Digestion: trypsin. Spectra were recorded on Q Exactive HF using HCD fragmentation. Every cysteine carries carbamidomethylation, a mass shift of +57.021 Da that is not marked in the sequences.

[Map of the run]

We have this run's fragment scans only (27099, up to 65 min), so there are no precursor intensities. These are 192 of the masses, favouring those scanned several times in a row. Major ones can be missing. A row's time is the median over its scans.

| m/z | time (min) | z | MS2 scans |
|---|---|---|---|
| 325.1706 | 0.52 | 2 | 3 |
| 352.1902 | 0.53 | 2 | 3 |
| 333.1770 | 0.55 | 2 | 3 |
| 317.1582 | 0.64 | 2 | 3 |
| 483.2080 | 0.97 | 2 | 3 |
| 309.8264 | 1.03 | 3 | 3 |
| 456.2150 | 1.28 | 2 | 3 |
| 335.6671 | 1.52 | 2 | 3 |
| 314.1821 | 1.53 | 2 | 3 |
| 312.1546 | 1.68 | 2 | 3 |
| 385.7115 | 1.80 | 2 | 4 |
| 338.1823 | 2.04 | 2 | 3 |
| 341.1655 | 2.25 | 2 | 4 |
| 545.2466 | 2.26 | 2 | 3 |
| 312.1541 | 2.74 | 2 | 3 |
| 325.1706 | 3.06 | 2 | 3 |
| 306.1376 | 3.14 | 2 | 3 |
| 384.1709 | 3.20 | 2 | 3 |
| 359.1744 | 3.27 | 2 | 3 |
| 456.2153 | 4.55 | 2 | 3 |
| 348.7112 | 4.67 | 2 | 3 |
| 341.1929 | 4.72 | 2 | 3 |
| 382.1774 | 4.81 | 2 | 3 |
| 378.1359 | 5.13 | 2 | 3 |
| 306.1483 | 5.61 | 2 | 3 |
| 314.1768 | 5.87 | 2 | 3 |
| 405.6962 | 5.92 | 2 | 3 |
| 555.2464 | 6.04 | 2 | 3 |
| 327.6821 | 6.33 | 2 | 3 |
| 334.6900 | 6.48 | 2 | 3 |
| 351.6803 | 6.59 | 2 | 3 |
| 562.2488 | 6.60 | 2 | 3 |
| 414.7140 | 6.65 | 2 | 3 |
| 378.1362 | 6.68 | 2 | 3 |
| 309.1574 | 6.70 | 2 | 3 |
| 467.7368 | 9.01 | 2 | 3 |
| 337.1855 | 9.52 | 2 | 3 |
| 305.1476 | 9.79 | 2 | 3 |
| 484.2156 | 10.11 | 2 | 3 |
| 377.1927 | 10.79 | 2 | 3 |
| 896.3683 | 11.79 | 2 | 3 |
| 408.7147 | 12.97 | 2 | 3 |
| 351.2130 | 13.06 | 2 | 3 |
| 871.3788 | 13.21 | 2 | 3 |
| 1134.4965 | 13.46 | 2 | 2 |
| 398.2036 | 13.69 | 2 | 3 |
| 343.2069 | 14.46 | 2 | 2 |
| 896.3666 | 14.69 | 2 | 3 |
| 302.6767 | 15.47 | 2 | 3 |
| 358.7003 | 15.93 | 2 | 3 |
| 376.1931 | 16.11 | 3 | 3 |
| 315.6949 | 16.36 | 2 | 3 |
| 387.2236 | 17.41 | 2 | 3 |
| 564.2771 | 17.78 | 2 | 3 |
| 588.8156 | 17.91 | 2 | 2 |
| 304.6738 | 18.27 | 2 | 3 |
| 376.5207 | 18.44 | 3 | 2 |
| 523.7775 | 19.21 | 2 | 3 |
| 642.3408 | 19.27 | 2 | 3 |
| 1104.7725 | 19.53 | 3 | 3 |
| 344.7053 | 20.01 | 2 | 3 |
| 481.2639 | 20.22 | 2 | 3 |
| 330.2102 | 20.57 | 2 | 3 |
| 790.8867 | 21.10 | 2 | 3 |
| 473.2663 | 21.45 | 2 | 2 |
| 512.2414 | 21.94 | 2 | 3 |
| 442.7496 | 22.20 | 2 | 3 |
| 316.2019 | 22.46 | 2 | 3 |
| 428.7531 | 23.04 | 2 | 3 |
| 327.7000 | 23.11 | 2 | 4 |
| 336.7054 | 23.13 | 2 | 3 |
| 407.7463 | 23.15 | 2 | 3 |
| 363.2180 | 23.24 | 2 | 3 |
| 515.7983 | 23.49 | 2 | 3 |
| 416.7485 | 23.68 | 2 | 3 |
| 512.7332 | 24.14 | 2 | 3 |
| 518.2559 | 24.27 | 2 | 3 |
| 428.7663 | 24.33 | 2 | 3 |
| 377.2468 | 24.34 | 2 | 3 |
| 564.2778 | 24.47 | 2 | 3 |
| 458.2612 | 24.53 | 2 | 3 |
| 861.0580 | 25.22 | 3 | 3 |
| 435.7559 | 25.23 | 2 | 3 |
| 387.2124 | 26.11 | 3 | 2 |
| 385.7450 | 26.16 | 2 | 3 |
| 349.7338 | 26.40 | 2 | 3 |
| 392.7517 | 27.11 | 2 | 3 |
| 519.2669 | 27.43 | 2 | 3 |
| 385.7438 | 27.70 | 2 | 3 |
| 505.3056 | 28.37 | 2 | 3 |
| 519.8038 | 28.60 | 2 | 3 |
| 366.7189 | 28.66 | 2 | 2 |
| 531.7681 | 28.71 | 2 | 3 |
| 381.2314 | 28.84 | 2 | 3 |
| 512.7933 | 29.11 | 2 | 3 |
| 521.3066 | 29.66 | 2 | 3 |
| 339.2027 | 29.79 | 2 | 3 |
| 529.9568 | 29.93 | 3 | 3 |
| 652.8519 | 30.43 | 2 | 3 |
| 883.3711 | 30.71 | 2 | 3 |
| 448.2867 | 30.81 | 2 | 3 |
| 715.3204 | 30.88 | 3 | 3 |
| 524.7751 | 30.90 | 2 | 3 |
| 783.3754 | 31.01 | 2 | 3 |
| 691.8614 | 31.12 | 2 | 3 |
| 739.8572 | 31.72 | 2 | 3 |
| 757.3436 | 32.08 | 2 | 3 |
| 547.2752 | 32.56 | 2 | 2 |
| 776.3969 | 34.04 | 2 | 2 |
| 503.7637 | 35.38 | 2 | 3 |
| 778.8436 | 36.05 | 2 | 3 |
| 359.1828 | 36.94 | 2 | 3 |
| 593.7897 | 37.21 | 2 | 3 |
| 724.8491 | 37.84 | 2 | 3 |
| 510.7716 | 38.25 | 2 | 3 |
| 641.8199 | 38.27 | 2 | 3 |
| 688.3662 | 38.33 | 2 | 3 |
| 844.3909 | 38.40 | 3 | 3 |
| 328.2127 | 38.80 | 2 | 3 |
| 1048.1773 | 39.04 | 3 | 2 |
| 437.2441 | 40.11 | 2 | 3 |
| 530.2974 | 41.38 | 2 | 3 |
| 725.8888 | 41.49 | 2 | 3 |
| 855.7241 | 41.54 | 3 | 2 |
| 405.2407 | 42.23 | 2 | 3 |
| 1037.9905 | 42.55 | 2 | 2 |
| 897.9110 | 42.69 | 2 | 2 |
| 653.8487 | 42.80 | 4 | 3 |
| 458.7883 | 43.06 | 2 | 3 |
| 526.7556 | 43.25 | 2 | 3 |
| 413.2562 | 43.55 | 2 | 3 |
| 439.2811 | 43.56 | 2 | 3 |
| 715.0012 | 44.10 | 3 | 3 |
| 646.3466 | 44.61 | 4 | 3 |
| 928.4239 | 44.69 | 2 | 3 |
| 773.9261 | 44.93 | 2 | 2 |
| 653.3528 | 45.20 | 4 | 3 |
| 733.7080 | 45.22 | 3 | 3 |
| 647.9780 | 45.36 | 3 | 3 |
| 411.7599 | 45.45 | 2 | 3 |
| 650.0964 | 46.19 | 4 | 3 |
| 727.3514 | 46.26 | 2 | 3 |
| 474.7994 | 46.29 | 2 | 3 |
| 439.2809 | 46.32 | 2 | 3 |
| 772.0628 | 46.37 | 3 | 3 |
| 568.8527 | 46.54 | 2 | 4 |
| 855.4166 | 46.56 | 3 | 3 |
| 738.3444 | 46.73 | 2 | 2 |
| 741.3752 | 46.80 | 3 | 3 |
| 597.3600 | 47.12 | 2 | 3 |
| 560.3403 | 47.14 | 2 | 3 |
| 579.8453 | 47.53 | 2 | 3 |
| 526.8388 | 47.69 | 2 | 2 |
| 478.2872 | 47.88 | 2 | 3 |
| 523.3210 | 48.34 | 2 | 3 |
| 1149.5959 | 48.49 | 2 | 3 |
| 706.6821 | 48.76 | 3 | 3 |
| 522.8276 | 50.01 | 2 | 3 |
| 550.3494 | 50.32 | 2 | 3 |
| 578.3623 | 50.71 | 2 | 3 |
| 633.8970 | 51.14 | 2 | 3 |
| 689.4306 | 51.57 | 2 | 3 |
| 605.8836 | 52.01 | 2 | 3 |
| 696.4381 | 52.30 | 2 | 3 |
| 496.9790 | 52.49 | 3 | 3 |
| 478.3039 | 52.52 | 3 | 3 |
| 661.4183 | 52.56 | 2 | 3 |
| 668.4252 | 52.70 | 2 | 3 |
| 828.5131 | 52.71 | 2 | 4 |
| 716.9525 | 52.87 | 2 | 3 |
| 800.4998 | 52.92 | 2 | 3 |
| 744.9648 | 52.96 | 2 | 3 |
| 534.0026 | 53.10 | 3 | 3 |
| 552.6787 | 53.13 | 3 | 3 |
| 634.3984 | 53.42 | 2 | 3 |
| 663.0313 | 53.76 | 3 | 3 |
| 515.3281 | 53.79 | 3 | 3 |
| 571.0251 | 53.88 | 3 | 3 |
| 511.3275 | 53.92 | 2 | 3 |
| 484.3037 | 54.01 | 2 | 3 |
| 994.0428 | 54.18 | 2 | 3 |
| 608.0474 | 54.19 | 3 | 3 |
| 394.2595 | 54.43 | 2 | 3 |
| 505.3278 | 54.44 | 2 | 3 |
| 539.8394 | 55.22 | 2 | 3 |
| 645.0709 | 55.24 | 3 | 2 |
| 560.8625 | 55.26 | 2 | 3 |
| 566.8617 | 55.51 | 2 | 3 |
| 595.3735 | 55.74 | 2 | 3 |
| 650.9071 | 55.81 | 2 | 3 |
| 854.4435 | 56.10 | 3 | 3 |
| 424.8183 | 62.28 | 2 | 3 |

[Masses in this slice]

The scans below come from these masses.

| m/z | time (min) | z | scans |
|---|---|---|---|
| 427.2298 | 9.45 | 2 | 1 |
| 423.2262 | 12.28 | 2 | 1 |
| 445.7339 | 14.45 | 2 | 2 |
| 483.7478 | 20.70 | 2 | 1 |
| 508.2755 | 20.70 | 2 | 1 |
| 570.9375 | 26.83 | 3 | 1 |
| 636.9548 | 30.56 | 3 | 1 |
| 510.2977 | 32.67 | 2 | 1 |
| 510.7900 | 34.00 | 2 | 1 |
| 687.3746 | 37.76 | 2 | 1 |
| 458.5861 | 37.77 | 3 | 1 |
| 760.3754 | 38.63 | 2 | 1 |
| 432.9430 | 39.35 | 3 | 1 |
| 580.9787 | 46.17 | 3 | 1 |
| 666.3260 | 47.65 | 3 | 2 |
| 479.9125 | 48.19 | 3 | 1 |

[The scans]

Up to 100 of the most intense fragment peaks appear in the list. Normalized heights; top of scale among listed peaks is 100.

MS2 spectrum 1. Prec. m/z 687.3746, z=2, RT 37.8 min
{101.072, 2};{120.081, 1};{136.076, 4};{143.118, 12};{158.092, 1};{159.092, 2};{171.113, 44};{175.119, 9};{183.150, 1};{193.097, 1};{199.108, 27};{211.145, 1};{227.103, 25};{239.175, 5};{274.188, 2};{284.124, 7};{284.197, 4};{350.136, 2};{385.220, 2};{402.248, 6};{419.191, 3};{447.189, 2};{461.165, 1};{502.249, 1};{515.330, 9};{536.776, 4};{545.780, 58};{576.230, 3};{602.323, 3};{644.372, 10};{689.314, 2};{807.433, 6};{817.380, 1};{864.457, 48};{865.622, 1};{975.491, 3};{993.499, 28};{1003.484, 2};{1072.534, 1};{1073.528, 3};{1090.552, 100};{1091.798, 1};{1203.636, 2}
What each peak is: 1090.55 = y_9; 545.78 = y_9 2+; 864.46 = y_7; 171.11 = b_2; 993.50 = y_8; 199.11 = internal PE-CO; 227.10 = internal PE; 143.12 = a_2; 644.37 = y_5; 515.33 = y_4; 175.12 = y_1; 284.12 = internal PEG; 807.43 = y_6; 402.25 = y_3; 284.20 = b_3; 136.08 = imm Y; 536.78 = y_9-H2O 2+; 576.23 = internal PEGYE; 602.32 = y_10 2+; 975.49 = y_8-H2O; 1073.53 = y_9-NH3; 1203.64 = y_10; 274.19 = y_2; 385.22 = y_3-NH3; 689.31 = internal PEGYEI; 447.19 = internal PEGY; 350.14 = internal EGY; 101.07 = imm Q; 1072.53 = y_9-H2O; 183.15 = internal IP-CO; 211.15 = internal IP; 158.09 = y_1-NH3
Match: VAIPEGYEIQVR
Probability: 0.99

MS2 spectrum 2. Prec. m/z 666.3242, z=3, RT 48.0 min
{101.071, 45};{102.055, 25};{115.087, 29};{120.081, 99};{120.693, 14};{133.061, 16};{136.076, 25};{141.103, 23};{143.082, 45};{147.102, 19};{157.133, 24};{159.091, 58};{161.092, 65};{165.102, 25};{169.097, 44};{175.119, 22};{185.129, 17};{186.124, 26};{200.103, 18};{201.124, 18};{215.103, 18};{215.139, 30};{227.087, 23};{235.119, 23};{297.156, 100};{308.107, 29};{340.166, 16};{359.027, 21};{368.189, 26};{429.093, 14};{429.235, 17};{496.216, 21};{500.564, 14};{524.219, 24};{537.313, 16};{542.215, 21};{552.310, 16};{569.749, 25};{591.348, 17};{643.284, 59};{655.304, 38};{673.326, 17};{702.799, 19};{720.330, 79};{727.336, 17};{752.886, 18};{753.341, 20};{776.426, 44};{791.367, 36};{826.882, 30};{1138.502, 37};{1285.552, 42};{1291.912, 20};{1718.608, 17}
What each peak is: 297.16 = internal PAQ; 120.08 = imm F; 161.09 = y_2; 643.28 = b_10 2+; 143.08 = y_2-H2O; 101.07 = imm Q; 1285.55 = b_10; 655.30 = b_5; 1138.50 = b_9; 791.37 = b_13 2+; 826.88 = b_14 2+; 308.11 = b_2; 102.06 = imm E; 569.75 = b_9 2+; 542.22 = b_4; 727.34 = b_12 2+
Match: FCPHIPQEEFPAQALAAA
Probability: 0.99

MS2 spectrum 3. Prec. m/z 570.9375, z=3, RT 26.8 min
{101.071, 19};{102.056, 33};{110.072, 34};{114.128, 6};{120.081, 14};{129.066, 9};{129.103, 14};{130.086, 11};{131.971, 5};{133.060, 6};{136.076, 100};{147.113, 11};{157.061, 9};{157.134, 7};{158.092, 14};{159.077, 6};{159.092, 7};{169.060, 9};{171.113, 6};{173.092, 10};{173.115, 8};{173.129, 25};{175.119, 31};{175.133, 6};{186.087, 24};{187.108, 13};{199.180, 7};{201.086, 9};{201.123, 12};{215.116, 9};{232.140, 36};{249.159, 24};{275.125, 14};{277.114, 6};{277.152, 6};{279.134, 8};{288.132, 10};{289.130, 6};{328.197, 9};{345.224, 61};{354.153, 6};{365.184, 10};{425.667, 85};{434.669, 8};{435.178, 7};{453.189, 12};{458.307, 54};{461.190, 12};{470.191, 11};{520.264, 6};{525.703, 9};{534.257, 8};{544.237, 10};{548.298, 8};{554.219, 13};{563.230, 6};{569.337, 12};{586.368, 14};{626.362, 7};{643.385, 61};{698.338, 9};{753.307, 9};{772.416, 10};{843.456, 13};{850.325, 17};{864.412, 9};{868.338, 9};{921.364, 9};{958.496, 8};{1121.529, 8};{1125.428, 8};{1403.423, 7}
What each peak is: 136.08 = imm Y; 425.67 = b_6-H2O 2+; 345.22 = y_3; 643.39 = y_6; 458.31 = y_4; 232.14 = y_2; 110.07 = imm H; 102.06 = a_1; 175.12 = y_1; 186.09 = internal GQ; 101.07 = imm Q; 850.33 = b_6-H2O; 158.09 = y_1-NH3; 275.13 = internal HH; 586.37 = y_5; 554.22 = b_9-H2O 2+; 843.46 = y_8; 569.34 = y_5-NH3; 453.19 = b_3; 461.19 = b_7-H2O 2+; 470.19 = b_7 2+; 173.09 = internal AE-CO; 288.13 = a_2; 921.36 = b_7-H2O; 215.12 = y_2-NH3; 328.20 = y_3-NH3; 698.34 = y_12 2+; 868.34 = b_6; 753.31 = b_5; 201.09 = internal AE; 525.70 = b_8-H2O 2+; 434.67 = b_6 2+; 1125.43 = b_9; 173.12 = y_3 2+; 958.50 = y_9; 435.18 = b_3-H2O; 626.36 = y_6-NH3; 159.09 = imm W; 171.11 = internal LG; 563.23 = b_9 2+
Match: EWHHYDAEGQILGR
Probability: 0.99

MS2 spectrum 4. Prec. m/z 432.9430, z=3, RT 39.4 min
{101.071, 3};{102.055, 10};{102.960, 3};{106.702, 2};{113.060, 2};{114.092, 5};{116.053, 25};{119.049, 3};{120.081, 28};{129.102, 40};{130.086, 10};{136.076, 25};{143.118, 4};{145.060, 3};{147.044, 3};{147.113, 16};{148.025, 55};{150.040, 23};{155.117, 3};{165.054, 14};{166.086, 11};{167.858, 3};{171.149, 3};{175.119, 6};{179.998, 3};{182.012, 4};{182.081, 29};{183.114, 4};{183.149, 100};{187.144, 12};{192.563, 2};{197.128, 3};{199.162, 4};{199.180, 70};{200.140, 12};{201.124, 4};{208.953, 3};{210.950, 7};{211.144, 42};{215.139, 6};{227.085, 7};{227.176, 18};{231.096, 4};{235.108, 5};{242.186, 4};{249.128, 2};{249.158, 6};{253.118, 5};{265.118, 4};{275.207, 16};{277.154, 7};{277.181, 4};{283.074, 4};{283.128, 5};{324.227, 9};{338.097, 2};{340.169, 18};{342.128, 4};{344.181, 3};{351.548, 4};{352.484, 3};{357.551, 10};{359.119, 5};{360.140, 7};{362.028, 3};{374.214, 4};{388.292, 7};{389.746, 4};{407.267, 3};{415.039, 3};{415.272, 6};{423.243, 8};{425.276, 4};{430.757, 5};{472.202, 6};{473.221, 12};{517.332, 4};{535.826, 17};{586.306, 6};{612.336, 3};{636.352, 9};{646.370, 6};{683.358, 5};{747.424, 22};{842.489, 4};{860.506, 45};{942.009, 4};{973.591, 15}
What each peak is: 199.18 = a_2; 860.51 = y_7; 129.10 = y_1-H2O; 747.42 = y_6; 227.18 = b_2; 535.83 = y_9 2+; 147.11 = y_1; 275.21 = y_2; 973.59 = y_8; 473.22 = internal LTEE; 357.55 = y_9 3+; 102.06 = imm E; 130.09 = y_1-NH3; 324.23 = b_3; 388.29 = y_3; 360.14 = internal TEE; 646.37 = y_5; 430.76 = y_7 2+; 683.36 = internal PILTEE; 842.49 = y_7-H2O; 425.28 = internal PILT; 517.33 = y_4; 342.13 = internal TEE-H2O; 374.21 = y_6 2+; 344.18 = internal LTE
Match: ILPILTEEIKK
Probability: 0.99

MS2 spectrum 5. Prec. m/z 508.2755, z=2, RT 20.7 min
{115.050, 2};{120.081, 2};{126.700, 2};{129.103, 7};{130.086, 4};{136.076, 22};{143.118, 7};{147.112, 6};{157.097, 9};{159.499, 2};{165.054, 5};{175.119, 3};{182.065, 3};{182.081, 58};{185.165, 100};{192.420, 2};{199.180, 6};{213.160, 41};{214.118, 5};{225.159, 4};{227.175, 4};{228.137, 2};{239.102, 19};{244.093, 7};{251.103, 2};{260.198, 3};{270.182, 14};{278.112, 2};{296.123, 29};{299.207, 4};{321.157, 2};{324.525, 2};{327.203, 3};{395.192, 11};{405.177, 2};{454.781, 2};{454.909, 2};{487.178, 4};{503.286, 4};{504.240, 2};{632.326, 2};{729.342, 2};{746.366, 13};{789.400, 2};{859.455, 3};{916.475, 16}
What each peak is: 916.48 = y_8; 270.18 = b_3; 746.37 = y_6; 157.10 = b_2; 129.10 = a_2; 147.11 = y_1; 503.29 = y_4; 130.09 = y_1-NH3; 859.46 = y_7; 260.20 = y_2; 632.33 = y_5; 729.34 = y_6-NH3
Match: VGINENEIK
Probability: 0.99

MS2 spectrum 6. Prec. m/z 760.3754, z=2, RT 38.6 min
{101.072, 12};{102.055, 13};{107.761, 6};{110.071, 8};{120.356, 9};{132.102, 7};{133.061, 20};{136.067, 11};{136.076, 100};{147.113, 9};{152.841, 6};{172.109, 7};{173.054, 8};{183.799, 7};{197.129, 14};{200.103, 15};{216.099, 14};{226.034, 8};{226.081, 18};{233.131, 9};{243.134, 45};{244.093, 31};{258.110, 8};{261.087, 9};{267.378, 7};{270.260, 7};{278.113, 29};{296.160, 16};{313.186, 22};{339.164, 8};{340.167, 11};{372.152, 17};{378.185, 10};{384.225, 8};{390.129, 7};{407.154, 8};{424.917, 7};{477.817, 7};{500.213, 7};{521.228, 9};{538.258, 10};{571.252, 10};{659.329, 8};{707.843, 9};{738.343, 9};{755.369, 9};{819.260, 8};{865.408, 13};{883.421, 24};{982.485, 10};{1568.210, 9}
What each peak is: 136.08 = imm Y; 243.13 = y_2-H2O; 244.09 = internal NE; 278.11 = internal YN; 883.42 = b_8; 313.19 = b_3; 226.08 = internal NE-H2O; 372.15 = internal QNE; 296.16 = b_3-NH3; 200.10 = b_2; 216.10 = internal NE-CO; 102.06 = imm E; 865.41 = b_8-H2O; 101.07 = a_1; 982.49 = b_9; 538.26 = y_4; 521.23 = y_4-NH3; 755.37 = b_7; 738.34 = b_7-NH3; 384.23 = b_4; 258.11 = internal EQ; 407.15 = internal YNE; 172.11 = a_2; 132.10 = y_1; 500.21 = internal QNEQ
Match: QALAQNEQVYNEL
Probability: 0.99

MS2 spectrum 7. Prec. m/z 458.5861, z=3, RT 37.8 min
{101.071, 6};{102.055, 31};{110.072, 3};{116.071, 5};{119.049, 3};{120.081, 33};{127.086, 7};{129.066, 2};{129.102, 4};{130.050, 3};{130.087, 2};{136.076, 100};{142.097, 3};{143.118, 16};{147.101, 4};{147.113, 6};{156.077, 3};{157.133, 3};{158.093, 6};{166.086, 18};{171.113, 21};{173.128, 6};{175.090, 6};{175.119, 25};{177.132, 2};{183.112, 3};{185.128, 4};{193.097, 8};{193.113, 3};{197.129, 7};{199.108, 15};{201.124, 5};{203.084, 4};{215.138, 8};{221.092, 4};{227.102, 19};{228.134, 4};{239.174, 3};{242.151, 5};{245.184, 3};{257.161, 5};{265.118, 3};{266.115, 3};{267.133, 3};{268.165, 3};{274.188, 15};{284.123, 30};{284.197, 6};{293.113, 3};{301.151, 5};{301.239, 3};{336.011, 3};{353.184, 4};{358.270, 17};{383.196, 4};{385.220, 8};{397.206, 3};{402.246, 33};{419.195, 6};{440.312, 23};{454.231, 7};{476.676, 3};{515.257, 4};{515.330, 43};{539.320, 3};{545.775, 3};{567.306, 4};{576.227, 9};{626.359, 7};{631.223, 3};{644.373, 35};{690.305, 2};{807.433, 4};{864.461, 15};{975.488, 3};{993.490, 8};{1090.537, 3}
Same neutral mass as scan 1, at another charge and at about the same time. Recurring here: scan 1's y_3, y_4, y_5, y_6, y_7, y_8, y_9 and y_9 2+.
What each peak is: 136.08 = imm Y; 515.33 = y_4; 644.37 = y_5; 402.25 = y_3; 102.06 = imm E; 284.12 = internal PEG; 175.12 = y_1; 171.11 = b_2; 227.10 = internal PE; 143.12 = a_2; 199.11 = internal PE-CO; 274.19 = y_2; 864.46 = y_7; 576.23 = internal PEGYE; 385.22 = y_3-NH3; 193.10 = internal GY-CO; 993.49 = y_8; 626.36 = y_5-H2O; 158.09 = y_1-NH3; 101.07 = imm Q; 284.20 = b_3; 257.16 = y_2-NH3; 242.15 = internal IQ; 228.13 = internal QV; 567.31 = b_6; 221.09 = internal GY; 807.43 = y_6; 185.13 = internal AI; 539.32 = a_6; 975.49 = y_8-H2O; 157.13 = internal AI-CO; 397.21 = internal IPEG; 265.12 = internal YE-CO; 1090.54 = y_9; 293.11 = internal YE; 545.78 = y_9 2+; 266.12 = internal PEG-H2O; 193.11 = y_3-NH3 2+
Match: VAIPEGYEIQVR
Probability: 0.99

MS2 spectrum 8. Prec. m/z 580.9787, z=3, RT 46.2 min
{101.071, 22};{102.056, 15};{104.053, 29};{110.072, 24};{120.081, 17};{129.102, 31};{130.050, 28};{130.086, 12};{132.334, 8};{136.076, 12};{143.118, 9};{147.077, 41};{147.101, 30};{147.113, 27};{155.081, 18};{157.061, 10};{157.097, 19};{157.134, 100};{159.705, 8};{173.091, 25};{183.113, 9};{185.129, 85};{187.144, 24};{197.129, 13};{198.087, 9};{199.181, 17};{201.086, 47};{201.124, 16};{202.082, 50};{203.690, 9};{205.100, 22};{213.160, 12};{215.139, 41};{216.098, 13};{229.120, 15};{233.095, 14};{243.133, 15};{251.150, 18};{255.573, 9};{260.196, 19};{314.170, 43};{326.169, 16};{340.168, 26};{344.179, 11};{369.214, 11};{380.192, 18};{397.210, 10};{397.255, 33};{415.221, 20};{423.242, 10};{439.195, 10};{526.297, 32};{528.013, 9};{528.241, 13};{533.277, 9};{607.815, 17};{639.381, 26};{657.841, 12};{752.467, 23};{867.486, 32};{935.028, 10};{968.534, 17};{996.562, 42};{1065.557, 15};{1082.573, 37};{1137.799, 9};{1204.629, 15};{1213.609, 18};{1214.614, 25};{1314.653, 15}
What each peak is: 157.13 = a_2; 185.13 = b_2; 314.17 = b_3; 1082.57 = y_9; 397.26 = y_3; 526.30 = y_4; 867.49 = y_7; 129.10 = y_1-H2O; 104.05 = imm M; 147.11 = y_1; 639.38 = y_5; 1214.61 = y_10 isotope; 110.07 = imm H; 752.47 = y_6; 415.22 = internal AELT; 260.20 = y_2; 1213.61 = y_10; 380.19 = internal IEH; 968.53 = y_8; 326.17 = internal ELT-H2O; 102.06 = imm E; 1314.65 = y_11; 1065.56 = y_9-NH3; 130.09 = y_1-NH3; 657.84 = y_11 2+; 344.18 = internal ELT; 533.28 = y_9-NH3 2+
Match: IAELTMNTDIIEHLK
Probability: 0.99

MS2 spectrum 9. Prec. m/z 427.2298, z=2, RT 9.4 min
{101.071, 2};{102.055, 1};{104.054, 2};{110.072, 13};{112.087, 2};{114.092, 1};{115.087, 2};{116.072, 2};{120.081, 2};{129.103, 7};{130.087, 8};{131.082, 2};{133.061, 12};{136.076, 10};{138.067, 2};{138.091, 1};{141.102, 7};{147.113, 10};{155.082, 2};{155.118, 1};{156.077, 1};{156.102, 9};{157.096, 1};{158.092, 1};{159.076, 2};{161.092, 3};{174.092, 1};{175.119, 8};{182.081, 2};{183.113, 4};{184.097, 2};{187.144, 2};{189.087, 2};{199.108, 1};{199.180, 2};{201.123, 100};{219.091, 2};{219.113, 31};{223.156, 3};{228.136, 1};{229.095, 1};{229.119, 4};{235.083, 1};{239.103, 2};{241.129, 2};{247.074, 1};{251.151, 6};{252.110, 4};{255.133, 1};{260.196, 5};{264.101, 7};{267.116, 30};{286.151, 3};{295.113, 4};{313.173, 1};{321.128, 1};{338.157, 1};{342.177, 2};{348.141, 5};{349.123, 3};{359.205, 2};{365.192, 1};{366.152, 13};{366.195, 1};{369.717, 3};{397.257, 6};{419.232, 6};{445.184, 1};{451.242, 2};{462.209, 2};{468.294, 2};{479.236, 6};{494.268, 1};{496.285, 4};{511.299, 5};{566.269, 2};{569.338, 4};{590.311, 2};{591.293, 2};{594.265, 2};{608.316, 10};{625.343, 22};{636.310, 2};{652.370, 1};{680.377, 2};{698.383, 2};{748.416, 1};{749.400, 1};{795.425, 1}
What each peak is: 201.12 = a_2; 625.34 = y_5; 366.15 = internal NNH; 110.07 = imm H; 608.32 = y_5-NH3; 147.11 = y_1; 130.09 = y_1-NH3; 129.10 = y_1-H2O; 397.26 = y_3; 251.15 = internal HL; 479.24 = internal INNH; 511.30 = y_4; 260.20 = y_2; 229.12 = b_2; 252.11 = internal NH; 369.72 = y_6 2+; 223.16 = internal HL-CO; 342.18 = internal INN; 566.27 = a_5; 594.27 = b_5; 229.10 = internal NN; 494.27 = y_4-NH3; 313.17 = y_5 2+; 228.14 = internal IN; 365.19 = internal NHL
Match: DINNHLK
Probability: 0.99

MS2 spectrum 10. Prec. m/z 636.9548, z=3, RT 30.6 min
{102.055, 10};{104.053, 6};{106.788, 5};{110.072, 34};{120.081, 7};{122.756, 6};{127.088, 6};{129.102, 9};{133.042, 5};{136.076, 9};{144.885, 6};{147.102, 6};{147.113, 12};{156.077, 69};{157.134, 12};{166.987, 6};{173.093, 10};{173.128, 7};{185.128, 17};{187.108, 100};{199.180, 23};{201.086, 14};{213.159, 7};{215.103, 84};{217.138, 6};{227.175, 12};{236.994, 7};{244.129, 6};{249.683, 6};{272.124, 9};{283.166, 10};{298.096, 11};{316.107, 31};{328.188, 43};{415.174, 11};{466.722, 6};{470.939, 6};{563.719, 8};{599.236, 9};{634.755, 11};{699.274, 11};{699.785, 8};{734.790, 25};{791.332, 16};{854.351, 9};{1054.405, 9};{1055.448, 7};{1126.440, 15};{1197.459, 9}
What each peak is: 187.11 = a_2; 215.10 = b_2; 156.08 = y_1; 328.19 = b_3; 110.07 = imm H; 316.11 = y_2; 734.79 = y_12 2+; 199.18 = internal LL-CO; 185.13 = internal LA; 791.33 = y_13 2+; 1126.44 = y_8; 201.09 = internal AE; 227.18 = internal LL; 157.13 = internal LA-CO; 634.76 = y_10 2+; 298.10 = y_2-H2O; 415.17 = y_3; 699.27 = y_11 2+; 173.09 = internal AE-CO; 102.06 = imm E; 272.12 = internal AEA; 136.08 = imm Y; 1197.46 = y_9; 599.24 = y_9 2+; 563.72 = y_8 2+; 213.16 = internal VL; 133.04 = imm C(cam)
Match: DVLLAEAANCHYHVCH
Probability: 0.99

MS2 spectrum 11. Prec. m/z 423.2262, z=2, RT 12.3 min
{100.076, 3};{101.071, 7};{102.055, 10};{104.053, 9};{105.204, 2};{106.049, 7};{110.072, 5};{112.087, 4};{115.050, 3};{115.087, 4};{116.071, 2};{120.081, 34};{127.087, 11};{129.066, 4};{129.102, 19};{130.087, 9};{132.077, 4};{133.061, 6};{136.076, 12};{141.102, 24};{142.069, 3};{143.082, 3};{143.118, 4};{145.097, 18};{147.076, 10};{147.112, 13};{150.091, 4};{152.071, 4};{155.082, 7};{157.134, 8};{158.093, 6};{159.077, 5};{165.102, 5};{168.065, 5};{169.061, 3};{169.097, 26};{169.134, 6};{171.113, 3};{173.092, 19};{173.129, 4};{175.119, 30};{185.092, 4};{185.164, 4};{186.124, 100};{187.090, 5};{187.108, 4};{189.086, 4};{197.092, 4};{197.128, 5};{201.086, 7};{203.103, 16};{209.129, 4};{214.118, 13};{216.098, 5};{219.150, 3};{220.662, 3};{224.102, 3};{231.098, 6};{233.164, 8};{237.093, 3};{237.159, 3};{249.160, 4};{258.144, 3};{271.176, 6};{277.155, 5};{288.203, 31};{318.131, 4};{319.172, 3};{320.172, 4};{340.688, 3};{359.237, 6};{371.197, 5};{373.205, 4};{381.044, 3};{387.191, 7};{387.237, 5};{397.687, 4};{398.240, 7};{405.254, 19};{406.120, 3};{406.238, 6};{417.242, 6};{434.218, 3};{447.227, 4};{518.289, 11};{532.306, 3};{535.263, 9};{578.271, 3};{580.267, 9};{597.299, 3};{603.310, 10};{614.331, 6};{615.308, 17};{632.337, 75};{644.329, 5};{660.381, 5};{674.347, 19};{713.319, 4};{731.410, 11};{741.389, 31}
What each peak is: 186.12 = a_2; 632.34 = y_5; 288.20 = y_2; 175.12 = y_1; 615.31 = y_5-NH3; 214.12 = b_2; 731.41 = y_6; 518.29 = y_4; 102.06 = imm E; 271.18 = y_2-NH3; 614.33 = y_5-H2O; 417.24 = y_3; 158.09 = y_1-NH3; 112.09 = imm R-NH3; 197.09 = b_2-NH3
Match: NVNTEIR
Probability: 0.99

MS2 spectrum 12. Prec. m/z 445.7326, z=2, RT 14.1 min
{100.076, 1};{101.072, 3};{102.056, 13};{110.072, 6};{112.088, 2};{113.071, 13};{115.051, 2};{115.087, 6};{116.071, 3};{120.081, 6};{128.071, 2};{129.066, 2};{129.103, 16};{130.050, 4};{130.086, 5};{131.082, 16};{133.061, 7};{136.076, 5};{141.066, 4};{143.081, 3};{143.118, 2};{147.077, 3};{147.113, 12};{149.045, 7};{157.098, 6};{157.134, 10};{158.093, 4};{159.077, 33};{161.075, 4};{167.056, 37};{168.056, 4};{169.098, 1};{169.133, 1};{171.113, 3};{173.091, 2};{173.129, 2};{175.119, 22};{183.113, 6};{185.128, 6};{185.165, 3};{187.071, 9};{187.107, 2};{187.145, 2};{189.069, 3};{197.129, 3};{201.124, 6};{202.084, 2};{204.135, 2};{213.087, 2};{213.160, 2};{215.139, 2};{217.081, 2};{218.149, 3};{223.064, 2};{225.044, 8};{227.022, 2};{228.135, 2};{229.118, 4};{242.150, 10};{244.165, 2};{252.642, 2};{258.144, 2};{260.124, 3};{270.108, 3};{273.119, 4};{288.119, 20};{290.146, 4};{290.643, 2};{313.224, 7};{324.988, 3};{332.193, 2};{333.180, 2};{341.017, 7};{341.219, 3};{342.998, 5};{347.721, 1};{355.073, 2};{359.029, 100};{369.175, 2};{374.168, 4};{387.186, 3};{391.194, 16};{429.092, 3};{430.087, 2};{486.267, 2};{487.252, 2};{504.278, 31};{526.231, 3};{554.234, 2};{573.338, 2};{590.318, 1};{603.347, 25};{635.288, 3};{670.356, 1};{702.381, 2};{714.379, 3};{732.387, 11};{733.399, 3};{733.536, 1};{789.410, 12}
What each peak is: 159.08 = b_2; 504.28 = y_4; 603.35 = y_5; 175.12 = y_1; 288.12 = b_3; 391.19 = y_3; 131.08 = a_2; 102.06 = imm E; 789.41 = y_7; 732.39 = y_6; 141.07 = b_2-H2O; 273.12 = y_2-NH3; 290.15 = y_2; 374.17 = y_3-NH3; 158.09 = y_1-NH3; 387.19 = b_4; 260.12 = a_3; 270.11 = b_3-H2O; 714.38 = y_6-H2O; 486.27 = y_4-H2O; 112.09 = imm R-NH3; 252.64 = y_4 2+; 487.25 = y_4-NH3; 369.18 = b_4-H2O
Match: TGEVLTDR
Probability: 0.99

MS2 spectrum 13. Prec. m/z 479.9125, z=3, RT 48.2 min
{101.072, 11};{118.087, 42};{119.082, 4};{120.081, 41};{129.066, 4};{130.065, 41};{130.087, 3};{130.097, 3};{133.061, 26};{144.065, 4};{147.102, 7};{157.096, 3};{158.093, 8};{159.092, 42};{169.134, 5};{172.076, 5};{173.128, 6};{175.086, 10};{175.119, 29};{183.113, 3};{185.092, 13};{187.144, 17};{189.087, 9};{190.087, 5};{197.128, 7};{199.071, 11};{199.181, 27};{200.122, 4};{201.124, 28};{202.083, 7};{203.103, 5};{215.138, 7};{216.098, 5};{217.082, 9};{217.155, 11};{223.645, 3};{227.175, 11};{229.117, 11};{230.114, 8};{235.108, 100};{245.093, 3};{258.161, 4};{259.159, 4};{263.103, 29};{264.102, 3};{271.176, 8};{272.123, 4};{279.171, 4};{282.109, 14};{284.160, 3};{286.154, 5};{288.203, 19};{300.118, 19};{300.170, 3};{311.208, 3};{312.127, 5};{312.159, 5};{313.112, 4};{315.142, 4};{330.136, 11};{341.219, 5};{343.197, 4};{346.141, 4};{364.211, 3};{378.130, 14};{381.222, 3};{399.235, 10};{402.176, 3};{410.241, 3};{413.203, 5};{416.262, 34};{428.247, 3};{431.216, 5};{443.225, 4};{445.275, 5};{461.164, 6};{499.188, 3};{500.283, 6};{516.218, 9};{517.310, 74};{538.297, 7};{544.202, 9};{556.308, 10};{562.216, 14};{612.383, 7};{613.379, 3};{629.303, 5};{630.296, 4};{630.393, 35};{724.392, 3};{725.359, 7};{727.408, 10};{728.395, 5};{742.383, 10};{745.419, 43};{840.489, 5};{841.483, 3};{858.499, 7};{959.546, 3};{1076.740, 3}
What each peak is: 235.11 = a_2; 517.31 = y_4; 745.42 = y_6; 120.08 = imm F; 630.39 = y_5; 416.26 = y_3; 263.10 = b_2; 175.12 = y_1; 201.12 = internal LD-CO; 288.20 = y_2; 187.14 = internal TL-CO; 378.13 = b_3; 562.22 = b_5-H2O; 185.09 = internal TT-H2O; 199.07 = internal DT-H2O; 229.12 = internal LD; 101.07 = imm Q; 727.41 = y_6-H2O; 399.24 = y_3-NH3; 217.08 = internal DT; 189.09 = internal DT-CO; 158.09 = y_1-NH3; 271.18 = y_2-NH3; 230.11 = internal TQ; 197.13 = internal TL-H2O; 215.14 = internal TL; 858.50 = y_7; 612.38 = y_5-H2O; 461.16 = b_4-H2O; 500.28 = y_4-NH3; 728.40 = y_6-NH3; 431.22 = internal DTTL; 840.49 = y_7-H2O; 203.10 = internal TT; 259.16 = y_4 2+; 343.20 = internal LTQ; 200.12 = y_3-NH3 2+; 245.09 = b_2-H2O; 959.55 = y_8; 841.48 = y_7-NH3; 364.21 = y_6-H2O 2+
Match: DFDTTLDLTQIR
Probability: 0.99

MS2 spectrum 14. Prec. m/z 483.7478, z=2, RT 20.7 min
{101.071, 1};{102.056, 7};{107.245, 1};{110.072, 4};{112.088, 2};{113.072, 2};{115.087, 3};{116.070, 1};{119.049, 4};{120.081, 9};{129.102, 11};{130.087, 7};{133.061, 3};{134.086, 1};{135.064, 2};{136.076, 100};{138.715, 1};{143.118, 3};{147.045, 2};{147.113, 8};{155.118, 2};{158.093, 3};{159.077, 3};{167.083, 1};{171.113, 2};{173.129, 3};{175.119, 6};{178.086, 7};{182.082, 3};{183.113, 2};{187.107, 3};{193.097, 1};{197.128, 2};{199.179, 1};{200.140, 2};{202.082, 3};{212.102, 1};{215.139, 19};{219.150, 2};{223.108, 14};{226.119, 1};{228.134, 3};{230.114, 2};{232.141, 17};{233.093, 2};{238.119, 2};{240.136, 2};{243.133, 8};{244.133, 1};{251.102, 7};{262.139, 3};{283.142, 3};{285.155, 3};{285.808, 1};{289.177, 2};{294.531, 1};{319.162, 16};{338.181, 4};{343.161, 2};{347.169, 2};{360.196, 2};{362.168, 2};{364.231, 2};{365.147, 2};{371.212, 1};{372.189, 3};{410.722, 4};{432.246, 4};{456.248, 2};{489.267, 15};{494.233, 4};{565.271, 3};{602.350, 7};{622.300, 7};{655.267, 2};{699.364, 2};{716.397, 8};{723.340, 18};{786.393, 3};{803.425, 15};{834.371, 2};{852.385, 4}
What each peak is: 136.08 = imm Y; 319.16 = y_3; 489.27 = y_5; 803.43 = y_8; 223.11 = a_2; 129.10 = y_1-H2O; 147.11 = y_1; 716.40 = y_7; 602.35 = y_6; 251.10 = b_2; 130.09 = y_1-NH3; 432.25 = y_4; 262.14 = y_2; 143.12 = internal LG-CO; 786.39 = y_8-NH3; 202.08 = internal SN; 372.19 = internal SNLG; 285.16 = internal NLG; 228.13 = internal NL; 365.15 = b_3; 343.16 = internal GIGD; 171.11 = internal LG; 233.09 = b_2-H2O; 699.36 = y_7-NH3; 200.14 = internal NL-CO
Match: YSNLGIGDK
Probability: 0.99

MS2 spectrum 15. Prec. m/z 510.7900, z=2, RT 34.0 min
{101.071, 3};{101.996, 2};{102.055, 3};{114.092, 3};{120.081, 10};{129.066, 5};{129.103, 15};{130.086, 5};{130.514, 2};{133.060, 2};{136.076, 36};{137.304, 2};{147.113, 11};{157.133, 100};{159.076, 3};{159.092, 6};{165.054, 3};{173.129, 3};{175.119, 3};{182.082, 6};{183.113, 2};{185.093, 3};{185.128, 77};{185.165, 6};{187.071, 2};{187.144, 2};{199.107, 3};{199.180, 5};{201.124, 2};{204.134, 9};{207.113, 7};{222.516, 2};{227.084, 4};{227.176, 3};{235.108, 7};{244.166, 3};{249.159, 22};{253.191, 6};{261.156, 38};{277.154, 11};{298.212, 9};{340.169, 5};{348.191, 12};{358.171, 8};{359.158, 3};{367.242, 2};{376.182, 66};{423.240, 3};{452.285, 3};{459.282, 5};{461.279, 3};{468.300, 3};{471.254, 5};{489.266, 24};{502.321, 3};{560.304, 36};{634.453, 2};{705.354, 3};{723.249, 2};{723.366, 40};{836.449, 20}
What each peak is: 157.13 = a_2; 185.13 = b_2; 376.18 = y_4; 723.37 = y_7; 261.16 = y_3; 136.08 = imm Y; 560.30 = y_6; 489.27 = y_5; 249.16 = internal LY-CO; 836.45 = y_8; 129.10 = y_1-H2O; 348.19 = internal LYA; 147.11 = y_1; 277.15 = internal LY; 204.13 = y_2; 298.21 = b_3; 358.17 = y_4-H2O; 235.11 = internal YA; 207.11 = internal YA-CO; 199.18 = internal LL-CO; 130.09 = y_1-NH3; 359.16 = y_4-NH3; 461.28 = b_4; 227.18 = internal LL
Match: ALLYAIN(deam)GGK
Probability: 0.99

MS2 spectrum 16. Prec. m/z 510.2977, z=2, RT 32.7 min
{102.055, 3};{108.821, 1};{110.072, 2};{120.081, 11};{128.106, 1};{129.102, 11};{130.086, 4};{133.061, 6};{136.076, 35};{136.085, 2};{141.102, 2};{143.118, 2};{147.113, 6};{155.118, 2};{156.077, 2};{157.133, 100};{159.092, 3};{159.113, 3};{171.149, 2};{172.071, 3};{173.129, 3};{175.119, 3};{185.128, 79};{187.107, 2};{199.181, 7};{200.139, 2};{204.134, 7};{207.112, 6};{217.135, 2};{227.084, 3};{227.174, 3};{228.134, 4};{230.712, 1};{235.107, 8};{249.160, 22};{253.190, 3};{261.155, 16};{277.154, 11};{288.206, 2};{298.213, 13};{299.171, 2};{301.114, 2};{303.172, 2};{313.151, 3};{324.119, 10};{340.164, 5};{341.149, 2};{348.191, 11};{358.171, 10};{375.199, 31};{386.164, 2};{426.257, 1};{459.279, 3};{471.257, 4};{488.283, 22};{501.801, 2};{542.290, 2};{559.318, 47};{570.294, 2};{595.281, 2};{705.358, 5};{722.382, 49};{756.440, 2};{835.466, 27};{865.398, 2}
Relative to scan 15, the neutral mass is about 0.98 Da lighter. Shared peaks include scan 15's b_2, b_3, y_1, y_2 and y_3. Moved by the same mass: that scan's y_4 to 375.20, y_5 to 488.28, y_6 to 559.32, y_7 to 722.38, y_8 to 835.47.
What each peak is: 157.13 = a_2; 185.13 = b_2; 722.38 = y_7; 559.32 = y_6; 136.08 = imm Y; 375.20 = y_4; 835.47 = y_8; 488.28 = y_5; 249.16 = internal LY-CO; 261.16 = y_3; 298.21 = b_3; 129.10 = y_1-H2O; 348.19 = internal LYA; 277.15 = internal LY; 358.17 = y_4-NH3; 235.11 = internal YA; 199.18 = internal LL-CO; 204.13 = y_2; 207.11 = internal YA-CO; 147.11 = y_1; 705.36 = y_7-NH3; 130.09 = y_1-NH3; 471.26 = y_5-NH3; 228.13 = internal IN; 172.07 = internal NG; 227.17 = internal LL; 200.14 = internal IN-CO; 542.29 = y_6-NH3; 299.17 = internal AIN; 187.11 = y_2-NH3
Match: ALLYAINGGK
Probability: 0.99

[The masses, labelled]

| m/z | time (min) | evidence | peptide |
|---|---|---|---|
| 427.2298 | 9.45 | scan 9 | DINNHLK |
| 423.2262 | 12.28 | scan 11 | NVNTEIR |
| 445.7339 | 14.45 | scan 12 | TGEVLTDR |
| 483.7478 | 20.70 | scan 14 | YSNLGIGDK |
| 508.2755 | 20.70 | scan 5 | VGINENEIK |
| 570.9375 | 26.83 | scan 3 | EWHHYDAEGQILGR |
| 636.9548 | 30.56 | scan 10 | DVLLAEAANCHYHVCH |
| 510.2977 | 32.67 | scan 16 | ALLYAINGGK |
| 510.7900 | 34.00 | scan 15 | ALLYAIN(deam)GGK |
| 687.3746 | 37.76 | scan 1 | VAIPEGYEIQVR |
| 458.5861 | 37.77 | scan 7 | VAIPEGYEIQVR |
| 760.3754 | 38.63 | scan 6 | QALAQNEQVYNEL |
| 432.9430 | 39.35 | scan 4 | ILPILTEEIKK |
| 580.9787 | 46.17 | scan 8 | IAELTMNTDIIEHLK |
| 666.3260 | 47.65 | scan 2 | FCPHIPQEEFPAQALAAA |
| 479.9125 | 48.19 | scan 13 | DFDTTLDLTQIR |